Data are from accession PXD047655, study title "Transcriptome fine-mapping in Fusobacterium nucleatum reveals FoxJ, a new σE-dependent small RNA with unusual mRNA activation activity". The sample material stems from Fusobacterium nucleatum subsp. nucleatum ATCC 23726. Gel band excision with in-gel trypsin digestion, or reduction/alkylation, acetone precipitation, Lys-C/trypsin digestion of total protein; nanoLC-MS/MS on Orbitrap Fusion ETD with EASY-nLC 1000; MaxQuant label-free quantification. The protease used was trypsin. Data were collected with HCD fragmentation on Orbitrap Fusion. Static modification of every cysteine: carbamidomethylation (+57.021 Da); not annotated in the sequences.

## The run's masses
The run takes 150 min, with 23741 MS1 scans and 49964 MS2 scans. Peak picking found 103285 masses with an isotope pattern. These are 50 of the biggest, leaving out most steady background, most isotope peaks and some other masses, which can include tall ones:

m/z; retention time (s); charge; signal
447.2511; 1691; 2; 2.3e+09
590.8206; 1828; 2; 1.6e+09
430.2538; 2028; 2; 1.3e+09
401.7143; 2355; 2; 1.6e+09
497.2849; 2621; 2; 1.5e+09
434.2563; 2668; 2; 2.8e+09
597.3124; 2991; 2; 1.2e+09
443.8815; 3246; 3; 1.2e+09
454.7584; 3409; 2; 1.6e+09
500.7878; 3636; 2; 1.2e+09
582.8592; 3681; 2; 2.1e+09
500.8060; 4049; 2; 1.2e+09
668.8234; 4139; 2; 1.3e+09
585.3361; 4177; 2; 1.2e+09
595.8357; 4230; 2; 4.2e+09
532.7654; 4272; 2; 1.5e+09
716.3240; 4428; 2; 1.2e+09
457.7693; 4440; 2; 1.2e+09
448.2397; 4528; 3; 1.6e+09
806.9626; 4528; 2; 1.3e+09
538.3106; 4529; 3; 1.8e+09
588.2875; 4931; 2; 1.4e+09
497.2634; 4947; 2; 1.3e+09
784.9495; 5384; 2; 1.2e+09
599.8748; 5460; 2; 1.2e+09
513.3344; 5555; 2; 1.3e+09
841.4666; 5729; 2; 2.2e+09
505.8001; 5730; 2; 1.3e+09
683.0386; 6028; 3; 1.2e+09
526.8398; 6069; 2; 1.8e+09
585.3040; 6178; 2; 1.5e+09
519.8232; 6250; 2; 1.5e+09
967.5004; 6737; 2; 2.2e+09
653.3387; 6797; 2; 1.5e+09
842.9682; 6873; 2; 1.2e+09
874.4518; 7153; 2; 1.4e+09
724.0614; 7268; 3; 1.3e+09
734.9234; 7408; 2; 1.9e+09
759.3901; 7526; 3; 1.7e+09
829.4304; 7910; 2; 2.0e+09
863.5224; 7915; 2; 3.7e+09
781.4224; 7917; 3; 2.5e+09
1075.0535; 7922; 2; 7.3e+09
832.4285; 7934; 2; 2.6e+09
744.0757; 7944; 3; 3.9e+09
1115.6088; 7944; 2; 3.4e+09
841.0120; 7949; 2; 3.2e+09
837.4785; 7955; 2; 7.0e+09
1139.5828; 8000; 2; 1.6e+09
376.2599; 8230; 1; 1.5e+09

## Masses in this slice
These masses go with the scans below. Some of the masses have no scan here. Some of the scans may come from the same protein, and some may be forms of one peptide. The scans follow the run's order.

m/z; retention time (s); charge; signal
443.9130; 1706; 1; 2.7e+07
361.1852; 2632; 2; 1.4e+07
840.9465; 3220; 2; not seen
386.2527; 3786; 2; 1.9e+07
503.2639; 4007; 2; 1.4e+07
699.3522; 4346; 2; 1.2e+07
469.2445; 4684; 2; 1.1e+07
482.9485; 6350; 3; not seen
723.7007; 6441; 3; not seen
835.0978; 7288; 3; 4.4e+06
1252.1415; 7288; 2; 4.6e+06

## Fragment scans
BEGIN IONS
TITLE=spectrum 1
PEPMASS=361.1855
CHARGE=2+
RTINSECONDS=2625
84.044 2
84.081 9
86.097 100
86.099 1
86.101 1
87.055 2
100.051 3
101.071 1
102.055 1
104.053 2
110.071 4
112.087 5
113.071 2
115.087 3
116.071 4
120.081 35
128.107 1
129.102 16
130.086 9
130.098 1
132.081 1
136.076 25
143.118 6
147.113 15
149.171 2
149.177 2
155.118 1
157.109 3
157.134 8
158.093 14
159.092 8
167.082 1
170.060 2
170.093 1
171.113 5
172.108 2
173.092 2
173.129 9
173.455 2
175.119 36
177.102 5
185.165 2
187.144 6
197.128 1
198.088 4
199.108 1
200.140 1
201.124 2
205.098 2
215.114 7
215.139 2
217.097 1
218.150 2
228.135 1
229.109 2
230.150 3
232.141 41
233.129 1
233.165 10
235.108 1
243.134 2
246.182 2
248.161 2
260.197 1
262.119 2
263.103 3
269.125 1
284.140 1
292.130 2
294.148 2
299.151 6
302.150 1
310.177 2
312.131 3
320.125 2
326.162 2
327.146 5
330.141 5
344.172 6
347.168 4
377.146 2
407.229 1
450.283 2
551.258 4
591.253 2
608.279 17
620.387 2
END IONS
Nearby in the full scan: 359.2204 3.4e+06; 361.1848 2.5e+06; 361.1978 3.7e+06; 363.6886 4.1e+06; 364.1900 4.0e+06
Best hit: LGGFDGR
Probability: 0.99
Source protein: Biotin-dependent carboxylase domain protein (HMPREF0397_1183, D5RD98)
Interpreted peaks: 175.119 (y1+ +R) | 232.141 (y2+ +G) | 347.168 (y3+ +D) | 551.258 (y5+ +GF) | 608.279 (y6+ +G) | 171.113 (b2+ +LG) | 228.135 (b3+ +G) | 157.109 (y1-H2O+) | 158.093 (y1-NH3+) | 215.114 (y2-NH3+) | 330.141 (y3-NH3+) | 591.253 (y6-NH3+) | 143.118 (a2+) | 200.140 (a3+) | 177.102 (int. GF-CO) | 205.098 (int. GF) | 235.108 (int. FD-CO) | 262.119 (int. GGF) | 263.103 (int. FD) | 320.125 (int. GFD) | 377.146 (int. GGFD) | 86.097 (immonium L/I) | 112.087 (immonium R-NH3) | 120.081 (immonium F)

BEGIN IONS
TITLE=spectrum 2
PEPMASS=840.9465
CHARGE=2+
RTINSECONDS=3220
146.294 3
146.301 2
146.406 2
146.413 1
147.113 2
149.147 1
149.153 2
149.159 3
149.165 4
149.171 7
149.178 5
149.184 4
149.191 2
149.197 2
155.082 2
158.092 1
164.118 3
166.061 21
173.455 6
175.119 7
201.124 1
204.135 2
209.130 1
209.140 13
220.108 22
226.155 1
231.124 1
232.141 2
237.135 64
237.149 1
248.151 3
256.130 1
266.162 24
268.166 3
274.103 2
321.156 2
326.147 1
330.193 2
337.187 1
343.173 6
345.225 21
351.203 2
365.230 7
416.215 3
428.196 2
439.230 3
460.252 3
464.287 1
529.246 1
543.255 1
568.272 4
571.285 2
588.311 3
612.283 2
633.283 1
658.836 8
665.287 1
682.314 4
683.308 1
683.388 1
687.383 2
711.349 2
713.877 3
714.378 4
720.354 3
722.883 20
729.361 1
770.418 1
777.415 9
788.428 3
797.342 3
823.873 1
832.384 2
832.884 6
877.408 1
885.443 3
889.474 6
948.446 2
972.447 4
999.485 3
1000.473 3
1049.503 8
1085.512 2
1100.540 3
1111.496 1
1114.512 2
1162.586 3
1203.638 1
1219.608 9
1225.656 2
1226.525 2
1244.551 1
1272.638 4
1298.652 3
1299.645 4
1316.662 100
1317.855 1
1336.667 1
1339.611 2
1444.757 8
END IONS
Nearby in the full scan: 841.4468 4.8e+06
Best hit: VHKPGLCTTVQDIGR
Probability: 0.99
Source protein: Biotin-dependent carboxylase domain protein (HMPREF0397_1183, D5RD98)
Interpreted peaks: 175.119 (y1+ +R) | 232.141 (y2+ +G) | 345.225 (y3+ +I) | 460.252 (y4+ +D) | 588.311 (y5+ +Q) | 687.383 (y6+ +V) | 788.428 (y7+ +T) | 889.474 (y8+ +T) | 1049.503 (y9+ +C) | 1162.586 (y10+ +L) | 1219.608 (y11+ +G) | 1316.662 (y12+ +P) | 658.836 (y12++) | 1444.757 (y13+ +K) | 722.883 (y13++) | 237.135 (b2+ +VH) | 365.230 (b3+ +K) | 1336.667 (b12+) | 158.092 (y1-NH3+) | 571.285 (y5-NH3+) | 770.418 (y7-H2O+) | 1298.652 (y12-H2O+) | 1299.645 (y12-NH3+) | 713.877 (y13-H2O++) | 1203.638 (b11-H2O+) | 209.140 (a2+) | 155.082 (int. PG) | 201.124 (int. TV) | 226.155 (int. KP) | 266.162 (int. HK) | 268.166 (int. PGL) | 428.196 (int. PGLC) | 529.246 (int. PGLCT) | 714.378 (y13-H2O++ isotope)

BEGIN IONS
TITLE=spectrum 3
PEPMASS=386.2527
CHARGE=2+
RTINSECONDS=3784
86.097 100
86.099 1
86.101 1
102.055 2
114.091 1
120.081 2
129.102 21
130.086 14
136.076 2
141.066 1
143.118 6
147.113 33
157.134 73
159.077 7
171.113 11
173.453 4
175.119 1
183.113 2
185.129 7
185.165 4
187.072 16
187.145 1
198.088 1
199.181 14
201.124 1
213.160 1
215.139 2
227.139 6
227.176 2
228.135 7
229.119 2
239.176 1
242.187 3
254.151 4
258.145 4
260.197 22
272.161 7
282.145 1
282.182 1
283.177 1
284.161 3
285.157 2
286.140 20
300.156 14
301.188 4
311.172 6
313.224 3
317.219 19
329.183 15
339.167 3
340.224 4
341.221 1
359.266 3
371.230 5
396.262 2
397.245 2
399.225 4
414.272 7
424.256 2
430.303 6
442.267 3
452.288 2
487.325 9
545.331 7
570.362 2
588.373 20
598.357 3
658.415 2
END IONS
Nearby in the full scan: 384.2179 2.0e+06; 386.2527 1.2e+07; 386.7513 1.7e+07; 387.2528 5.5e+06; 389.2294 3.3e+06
Best hit: LLGEVIK
Probability: 0.95
Source protein: Biotin-dependent carboxylase domain protein (HMPREF0397_1183, D5RD98)
Interpreted peaks: 147.113 (y1+ +K) | 260.197 (y2+ +I) | 359.266 (y3+ +V) | 545.331 (y5+ +GE) | 658.415 (y6+ +L) | 227.176 (b2+ +LL) | 129.102 (y1-H2O+) | 130.086 (y1-NH3+) | 242.187 (y2-H2O+) | 199.181 (a2+) | 282.145 (int. LGE-H2O) | 286.140 (int. GEV) | 300.156 (int. LGE) | 399.225 (int. LGEV) | 86.097 (immonium L/I) | 102.055 (immonium E)

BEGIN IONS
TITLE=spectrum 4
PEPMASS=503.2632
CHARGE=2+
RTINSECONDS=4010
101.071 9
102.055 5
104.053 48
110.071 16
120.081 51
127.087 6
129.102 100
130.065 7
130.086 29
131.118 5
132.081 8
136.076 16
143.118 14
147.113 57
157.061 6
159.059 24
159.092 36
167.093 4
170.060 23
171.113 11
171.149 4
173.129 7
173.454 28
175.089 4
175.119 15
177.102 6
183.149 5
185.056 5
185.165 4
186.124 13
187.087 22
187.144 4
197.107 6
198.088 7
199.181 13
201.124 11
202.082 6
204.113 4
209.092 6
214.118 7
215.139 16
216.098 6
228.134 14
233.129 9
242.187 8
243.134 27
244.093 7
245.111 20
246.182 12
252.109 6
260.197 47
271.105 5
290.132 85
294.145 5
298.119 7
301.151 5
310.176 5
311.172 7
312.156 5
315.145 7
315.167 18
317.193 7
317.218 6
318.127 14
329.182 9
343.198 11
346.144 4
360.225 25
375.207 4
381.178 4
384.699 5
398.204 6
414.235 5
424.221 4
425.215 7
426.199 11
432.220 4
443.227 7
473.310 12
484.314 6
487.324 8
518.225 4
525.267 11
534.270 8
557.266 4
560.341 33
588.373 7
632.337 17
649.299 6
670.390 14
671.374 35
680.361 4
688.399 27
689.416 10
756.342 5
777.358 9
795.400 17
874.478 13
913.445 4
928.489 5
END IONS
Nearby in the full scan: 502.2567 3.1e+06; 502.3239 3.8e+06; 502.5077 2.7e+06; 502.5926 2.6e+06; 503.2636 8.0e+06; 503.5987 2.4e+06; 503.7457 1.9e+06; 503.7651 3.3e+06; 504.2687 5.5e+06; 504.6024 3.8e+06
Best hit: MWQSINVK
Probability: 0.99
Source protein: Biotin-dependent carboxylase domain protein (HMPREF0397_1183, D5RD98)
Interpreted peaks: 147.113 (y1+ +K) | 246.182 (y2+ +V) | 360.225 (y3+ +N) | 473.310 (y4+ +I) | 560.341 (y5+ +S) | 688.399 (y6+ +Q) | 874.478 (y7+ +W) | 318.127 (b2+ +MW) | 129.102 (y1-H2O+) | 130.086 (y1-NH3+) | 343.198 (y3-NH3+) | 670.390 (y6-H2O+) | 671.374 (y6-NH3+) | 290.132 (a2+) | 311.172 (int. QSI-H2O) | 315.167 (int. SIN) | 329.182 (int. QSI) | 414.235 (int. SINV) | 443.227 (int. QSIN) | 101.071 (immonium Q) | 104.053 (immonium M) | 159.092 (immonium W)

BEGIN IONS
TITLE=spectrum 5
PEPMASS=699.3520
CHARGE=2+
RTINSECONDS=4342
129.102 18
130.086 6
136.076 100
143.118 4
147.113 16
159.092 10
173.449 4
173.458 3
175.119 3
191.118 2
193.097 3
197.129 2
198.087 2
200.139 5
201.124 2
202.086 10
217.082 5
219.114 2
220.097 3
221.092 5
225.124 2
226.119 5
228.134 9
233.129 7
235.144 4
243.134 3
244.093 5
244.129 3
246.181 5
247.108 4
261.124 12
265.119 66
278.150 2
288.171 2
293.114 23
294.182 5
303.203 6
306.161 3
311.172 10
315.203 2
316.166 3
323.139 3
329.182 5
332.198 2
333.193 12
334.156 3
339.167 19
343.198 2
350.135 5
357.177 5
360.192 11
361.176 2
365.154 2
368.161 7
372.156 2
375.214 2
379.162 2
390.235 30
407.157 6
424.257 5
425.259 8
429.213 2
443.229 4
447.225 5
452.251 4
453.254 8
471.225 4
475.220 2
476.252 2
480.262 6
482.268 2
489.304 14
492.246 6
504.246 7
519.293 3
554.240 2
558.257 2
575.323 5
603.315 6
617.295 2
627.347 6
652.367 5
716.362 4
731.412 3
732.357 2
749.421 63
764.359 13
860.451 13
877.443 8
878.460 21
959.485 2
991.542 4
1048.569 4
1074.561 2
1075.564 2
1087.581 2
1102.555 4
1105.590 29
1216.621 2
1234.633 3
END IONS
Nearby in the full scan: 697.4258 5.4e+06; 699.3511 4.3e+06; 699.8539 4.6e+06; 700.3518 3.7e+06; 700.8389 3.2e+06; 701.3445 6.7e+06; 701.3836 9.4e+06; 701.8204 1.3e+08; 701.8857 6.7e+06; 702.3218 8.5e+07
Best hit: YEGGIEPYVSGVK
Probability: 0.99
Source protein: Lipoprotein releasing system, transmembrane protein, LolC/E family (lolE, D5RAJ0)
Interpreted peaks: 147.113 (y1+ +K) | 246.181 (y2+ +V) | 303.203 (y3+ +G) | 390.235 (y4+ +S) | 489.304 (y5+ +V) | 652.367 (y6+ +Y) | 749.421 (y7+ +P) | 375.214 (y7++) | 878.460 (y8+ +E) | 991.542 (y9+ +I) | 1048.569 (y10+ +G) | 1105.590 (y11+ +G) | 1234.633 (y12+ +E) | 293.114 (b2+ +YE) | 350.135 (b3+ +G) | 407.157 (b4+ +G) | 129.102 (y1-H2O+) | 130.086 (y1-NH3+) | 731.412 (y7-H2O+) | 860.451 (y8-H2O+) | 1087.581 (y11-H2O+) | 1216.621 (y12-H2O+) | 265.119 (a2+) | 379.162 (a4+) | 225.124 (int. IE-H2O) | 226.119 (int. VSG-H2O) | 228.134 (int. GGI) | 233.129 (int. PY-CO) | 243.134 (int. IE) | 244.093 (int. EGG) | 244.129 (int. VSG) | 261.124 (int. PY) | 343.198 (int. VSGV) | 357.177 (int. EGGI) | 360.192 (int. PYV) | 447.225 (int. PYVS) | 504.246 (int. PYVSG) | 603.315 (int. PYVSGV) | 136.076 (immonium Y)

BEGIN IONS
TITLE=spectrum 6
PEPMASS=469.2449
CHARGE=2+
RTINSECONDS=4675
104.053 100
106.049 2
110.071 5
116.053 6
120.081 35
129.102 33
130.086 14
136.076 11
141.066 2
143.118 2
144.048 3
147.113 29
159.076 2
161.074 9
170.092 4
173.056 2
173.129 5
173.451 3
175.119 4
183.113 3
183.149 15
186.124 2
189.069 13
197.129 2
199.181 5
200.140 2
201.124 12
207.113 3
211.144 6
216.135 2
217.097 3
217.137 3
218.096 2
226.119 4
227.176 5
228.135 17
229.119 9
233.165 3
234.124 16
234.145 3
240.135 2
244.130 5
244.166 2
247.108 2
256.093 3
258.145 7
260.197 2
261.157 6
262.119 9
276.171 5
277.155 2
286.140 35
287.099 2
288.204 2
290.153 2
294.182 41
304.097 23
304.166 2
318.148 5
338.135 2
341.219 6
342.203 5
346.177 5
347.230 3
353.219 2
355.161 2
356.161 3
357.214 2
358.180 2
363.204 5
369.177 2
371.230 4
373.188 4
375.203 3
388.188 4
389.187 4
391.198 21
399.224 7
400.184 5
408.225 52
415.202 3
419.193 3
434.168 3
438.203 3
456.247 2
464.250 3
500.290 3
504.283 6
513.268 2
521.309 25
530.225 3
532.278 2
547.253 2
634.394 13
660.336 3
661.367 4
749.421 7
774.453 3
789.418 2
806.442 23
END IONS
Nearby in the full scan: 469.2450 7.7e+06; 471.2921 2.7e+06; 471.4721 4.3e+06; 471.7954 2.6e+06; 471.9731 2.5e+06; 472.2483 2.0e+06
Best hit: MGDIINFK
Probability: 0.99
Source protein: Biotin-dependent carboxylase domain protein (HMPREF0397_1183, D5RD98)
Interpreted peaks: 147.113 (y1+ +K) | 294.182 (y2+ +F) | 408.225 (y3+ +N) | 521.309 (y4+ +I) | 261.157 (y4++) | 634.394 (y5+ +I) | 749.421 (y6+ +D) | 806.442 (y7+ +G) | 189.069 (b2+ +MG) | 304.097 (b3+ +D) | 129.102 (y1-H2O+) | 130.086 (y1-NH3+) | 276.171 (y2-H2O+) | 277.155 (y2-NH3+) | 391.198 (y3-NH3+) | 504.283 (y4-NH3+) | 789.418 (y7-NH3+) | 161.074 (a2+) | 173.056 (int. GD) | 199.181 (int. II-CO) | 200.140 (int. IN-CO) | 201.124 (int. DI-CO) | 227.176 (int. II) | 228.135 (int. IN) | 229.119 (int. DI) | 234.124 (int. NF-CO) | 262.119 (int. NF) | 286.140 (int. GDI) | 341.219 (int. IIN) | 342.203 (int. DII) | 375.203 (int. INF) | 399.224 (int. GDII) | 456.247 (int. DIIN) | 104.053 (immonium M) | 120.081 (immonium F)

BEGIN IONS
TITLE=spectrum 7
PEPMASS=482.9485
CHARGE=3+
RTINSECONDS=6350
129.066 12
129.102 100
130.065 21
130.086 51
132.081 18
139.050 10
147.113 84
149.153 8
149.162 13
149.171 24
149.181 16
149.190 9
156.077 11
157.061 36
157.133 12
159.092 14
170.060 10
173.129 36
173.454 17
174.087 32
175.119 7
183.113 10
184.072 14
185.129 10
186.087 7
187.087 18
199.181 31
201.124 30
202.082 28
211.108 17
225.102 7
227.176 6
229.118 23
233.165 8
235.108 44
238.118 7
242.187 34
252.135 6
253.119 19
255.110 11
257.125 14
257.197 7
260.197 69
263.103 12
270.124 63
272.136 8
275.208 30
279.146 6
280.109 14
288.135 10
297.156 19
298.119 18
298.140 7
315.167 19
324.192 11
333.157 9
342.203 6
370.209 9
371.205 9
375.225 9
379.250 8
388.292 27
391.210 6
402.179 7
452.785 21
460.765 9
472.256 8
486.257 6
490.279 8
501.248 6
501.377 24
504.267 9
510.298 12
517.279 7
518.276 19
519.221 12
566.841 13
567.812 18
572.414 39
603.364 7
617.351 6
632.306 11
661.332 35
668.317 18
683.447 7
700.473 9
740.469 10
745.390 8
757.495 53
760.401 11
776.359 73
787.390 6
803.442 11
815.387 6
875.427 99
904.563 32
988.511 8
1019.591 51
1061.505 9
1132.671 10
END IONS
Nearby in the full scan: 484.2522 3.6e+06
Best hit: NSIIDFGQALLKK
Probability: 0.99
Source protein: Uncharacterized protein (HMPREF0397_1964, D5RFH9)
Interpreted peaks: 147.113 (y1+ +K) | 275.208 (y2+ +K) | 388.292 (y3+ +L) | 501.377 (y4+ +L) | 572.414 (y5+ +A) | 700.473 (y6+ +Q) | 757.495 (y7+ +G) | 379.250 (y7++) | 904.563 (y8+ +F) | 452.785 (y8++) | 1019.591 (y9+ +D) | 510.298 (y9++) | 1132.671 (y10+ +I) | 566.841 (y10++) | 202.082 (b2+ +NS) | 315.167 (b3+ +I) | 875.427 (b8+) | 129.102 (y1-H2O+) | 130.086 (y1-NH3+) | 257.197 (y2-H2O+) | 683.447 (y6-NH3+) | 740.469 (y7-NH3+) | 184.072 (b2-H2O+) | 297.156 (b3-H2O+) | 298.140 (b3-NH3+) | 174.087 (a2+) | 257.125 (int. GQA) | 333.157 (int. FGQ) | 342.203 (int. IID) | 370.209 (int. GQAL)

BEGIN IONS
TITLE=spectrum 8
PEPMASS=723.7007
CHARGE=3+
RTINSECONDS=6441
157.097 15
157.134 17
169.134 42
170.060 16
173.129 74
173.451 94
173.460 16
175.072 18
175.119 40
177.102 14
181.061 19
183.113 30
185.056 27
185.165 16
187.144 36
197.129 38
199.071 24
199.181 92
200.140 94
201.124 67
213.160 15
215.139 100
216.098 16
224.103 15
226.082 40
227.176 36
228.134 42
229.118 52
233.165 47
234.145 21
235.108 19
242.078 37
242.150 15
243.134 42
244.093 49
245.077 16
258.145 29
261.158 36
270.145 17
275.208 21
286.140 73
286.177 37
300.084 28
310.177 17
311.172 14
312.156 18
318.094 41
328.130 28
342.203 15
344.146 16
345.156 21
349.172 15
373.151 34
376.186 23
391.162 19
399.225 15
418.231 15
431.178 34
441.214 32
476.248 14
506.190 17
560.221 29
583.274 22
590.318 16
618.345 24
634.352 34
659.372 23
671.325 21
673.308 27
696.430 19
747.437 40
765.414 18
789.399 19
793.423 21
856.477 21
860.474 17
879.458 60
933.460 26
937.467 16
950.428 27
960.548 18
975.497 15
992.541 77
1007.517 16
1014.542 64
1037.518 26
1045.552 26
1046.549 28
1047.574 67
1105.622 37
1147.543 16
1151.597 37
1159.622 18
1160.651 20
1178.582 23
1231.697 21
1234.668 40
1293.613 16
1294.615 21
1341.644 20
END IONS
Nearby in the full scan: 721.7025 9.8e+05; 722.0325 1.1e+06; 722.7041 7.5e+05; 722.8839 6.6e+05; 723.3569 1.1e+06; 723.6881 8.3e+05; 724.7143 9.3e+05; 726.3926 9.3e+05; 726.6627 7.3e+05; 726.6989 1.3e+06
Best hit: ENFIDSDIEIINFDEVKK as its M+1 isotope
Probability: 0.90
Source protein: Uncharacterized protein (HMPREF0397_1964, D5RFH9)
Interpreted peaks: 275.208 (y2+ +KK) | 618.345 (y5+ +DEV) | 765.414 (y6+ +F) | 879.458 (y7+ +N) | 992.541 (y8+ +I) | 1105.622 (y9+ +I) | 1234.668 (y10+ +E) | 244.093 (b2+ +EN) | 391.162 (b3+ +F) | 226.082 (b2-H2O+) | 373.151 (b3-H2O+) | 216.098 (a2+)

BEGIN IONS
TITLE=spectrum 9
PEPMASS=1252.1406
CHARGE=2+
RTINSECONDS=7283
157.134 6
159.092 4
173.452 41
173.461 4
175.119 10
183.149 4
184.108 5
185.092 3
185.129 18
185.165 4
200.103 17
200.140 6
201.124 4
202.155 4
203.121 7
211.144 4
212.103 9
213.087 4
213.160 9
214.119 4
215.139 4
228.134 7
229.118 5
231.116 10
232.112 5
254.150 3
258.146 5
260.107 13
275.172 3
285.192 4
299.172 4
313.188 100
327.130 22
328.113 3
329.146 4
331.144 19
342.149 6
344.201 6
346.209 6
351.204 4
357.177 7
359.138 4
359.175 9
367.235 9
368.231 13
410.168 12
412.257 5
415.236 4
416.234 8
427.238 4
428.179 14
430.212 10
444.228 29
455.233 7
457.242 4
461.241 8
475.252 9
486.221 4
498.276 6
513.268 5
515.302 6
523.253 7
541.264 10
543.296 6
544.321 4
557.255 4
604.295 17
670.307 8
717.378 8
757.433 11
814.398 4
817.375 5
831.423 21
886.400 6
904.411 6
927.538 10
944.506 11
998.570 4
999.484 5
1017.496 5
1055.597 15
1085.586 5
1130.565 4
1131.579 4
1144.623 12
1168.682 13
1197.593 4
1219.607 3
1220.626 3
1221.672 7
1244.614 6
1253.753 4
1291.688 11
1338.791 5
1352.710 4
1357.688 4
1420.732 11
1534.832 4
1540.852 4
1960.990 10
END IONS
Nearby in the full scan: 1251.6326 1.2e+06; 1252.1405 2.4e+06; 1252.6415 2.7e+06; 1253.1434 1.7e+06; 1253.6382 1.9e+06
Best hit: LAQMVPNDTIEFSLINIEEAQK
Probability: 0.99
Source protein: Biotin-dependent carboxylase domain protein (HMPREF0397_1183, D5RD98)
Interpreted peaks: 275.172 (y2+ +QK) | 346.209 (y3+ +A) | 475.252 (y4+ +E) | 604.295 (y5+ +E) | 717.378 (y6+ +I) | 831.423 (y7+ +N) | 944.506 (y8+ +I) | 1144.623 (y10+ +SL) | 1291.688 (y11+ +F) | 1420.732 (y12+ +E) | 1960.990 (y17+) | 185.129 (b2+ +LA) | 313.188 (b3+ +Q) | 444.228 (b4+ +M) | 543.296 (b5+ +V) | 258.146 (y2-NH3+) | 457.242 (y4-H2O+) | 814.398 (y7-NH3+) | 157.134 (a2+) | 285.192 (a3+) | 416.234 (a4+) | 515.302 (a5+) | 327.130 (int. PND) | 329.146 (int. EAQ) | 331.144 (int. AQM) | 357.177 (int. NIE) | 359.175 (int. QMV) | 428.179 (int. PNDT) | 430.212 (int. AQMV) | 486.221 (int. NIEE) | 541.264 (int. PNDTI) | 670.307 (int. PNDTIE)

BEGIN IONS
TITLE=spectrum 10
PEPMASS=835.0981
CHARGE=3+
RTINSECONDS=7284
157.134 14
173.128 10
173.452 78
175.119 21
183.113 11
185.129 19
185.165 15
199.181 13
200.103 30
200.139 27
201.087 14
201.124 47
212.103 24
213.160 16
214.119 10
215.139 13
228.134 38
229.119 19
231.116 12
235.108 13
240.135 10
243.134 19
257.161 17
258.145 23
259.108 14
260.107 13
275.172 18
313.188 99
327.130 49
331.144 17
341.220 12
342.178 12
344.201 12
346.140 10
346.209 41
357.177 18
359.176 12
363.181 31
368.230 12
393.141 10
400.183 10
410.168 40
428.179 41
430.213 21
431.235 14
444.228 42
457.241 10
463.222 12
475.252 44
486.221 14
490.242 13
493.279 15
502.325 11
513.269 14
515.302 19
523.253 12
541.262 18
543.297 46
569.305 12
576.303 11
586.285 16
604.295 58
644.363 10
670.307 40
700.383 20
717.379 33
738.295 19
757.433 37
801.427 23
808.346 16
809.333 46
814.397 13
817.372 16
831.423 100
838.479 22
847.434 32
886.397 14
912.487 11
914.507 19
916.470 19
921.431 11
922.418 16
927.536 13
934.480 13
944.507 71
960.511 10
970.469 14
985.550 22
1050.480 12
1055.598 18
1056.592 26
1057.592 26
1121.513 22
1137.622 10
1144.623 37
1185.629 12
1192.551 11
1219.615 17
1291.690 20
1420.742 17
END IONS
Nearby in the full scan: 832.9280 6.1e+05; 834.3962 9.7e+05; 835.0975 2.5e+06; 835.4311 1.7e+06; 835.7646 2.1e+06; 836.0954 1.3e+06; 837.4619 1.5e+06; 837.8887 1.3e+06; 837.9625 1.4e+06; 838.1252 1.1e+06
The same neutral mass as scan 9, at another charge and at about the same time. Recurring here: scan 9's y4+, y5+, y6+, y7+, y8+, y10+, y11+ and y12+.
Best hit: LAQMVPNDTIEFSLINIEEAQK
Probability: 0.99
Source protein: Biotin-dependent carboxylase domain protein (HMPREF0397_1183, D5RD98)
Interpreted peaks: 275.172 (y2+ +QK) | 346.209 (y3+ +A) | 475.252 (y4+ +E) | 604.295 (y5+ +E) | 717.379 (y6+ +I) | 831.423 (y7+ +N) | 944.507 (y8+ +I) | 1057.592 (y9+ +L) | 1144.623 (y10+ +S) | 1291.690 (y11+ +F) | 1420.742 (y12+ +E) | 185.129 (b2+ +LA) | 313.188 (b3+ +Q) | 444.228 (b4+ +M) | 543.297 (b5+ +V) | 970.469 (b9+) | 257.161 (y2-H2O+) | 258.145 (y2-NH3+) | 457.241 (y4-H2O+) | 586.285 (y5-H2O+) | 814.397 (y7-NH3+) | 157.134 (a2+) | 515.302 (a5+) | 327.130 (int. PND) | 331.144 (int. AQM) | 341.220 (int. LIN) | 357.177 (int. NIE) | 359.176 (int. QMV) | 428.179 (int. PNDT) | 430.213 (int. AQMV) | 486.221 (int. NIEE) | 541.262 (int. PNDTI) | 670.307 (int. PNDTIE)

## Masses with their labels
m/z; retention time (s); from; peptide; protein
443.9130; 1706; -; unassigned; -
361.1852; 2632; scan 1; LGGFDGR; Biotin-dependent carboxylase domain protein (D5RD98)
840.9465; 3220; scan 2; VHKPGLCTTVQDIGR; Biotin-dependent carboxylase domain protein (D5RD98)
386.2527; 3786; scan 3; LLGEVIK; Biotin-dependent carboxylase domain protein (D5RD98)
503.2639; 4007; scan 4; MWQSINVK; Biotin-dependent carboxylase domain protein (D5RD98)
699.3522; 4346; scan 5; YEGGIEPYVSGVK; lolE
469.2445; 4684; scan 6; MGDIINFK; Biotin-dependent carboxylase domain protein (D5RD98)
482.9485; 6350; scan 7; NSIIDFGQALLKK; Uncharacterized protein (D5RFH9)
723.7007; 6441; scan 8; ENFIDSDIEIINFDEVKK as its M+1 isotope; Uncharacterized protein (D5RFH9)
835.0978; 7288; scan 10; LAQMVPNDTIEFSLINIEEAQK; Biotin-dependent carboxylase domain protein (D5RD98)
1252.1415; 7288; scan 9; LAQMVPNDTIEFSLINIEEAQK; Biotin-dependent carboxylase domain protein (D5RD98)

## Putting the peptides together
- Scans 1, 2, 3, 4, 6, 9 and 10: 6 peptides of Biotin-dependent carboxylase domain protein (HMPREF0397_1183, D5RD98). These scans cover residues 6-20, 90-97, 138-144, 148-155, 217-223 and 275-296 of its 336 residues.
- Scans 7 and 8: 2 peptides of Uncharacterized protein (HMPREF0397_1964, D5RFH9). These scans cover residues 27-44 and 125-137 of its 184 residues.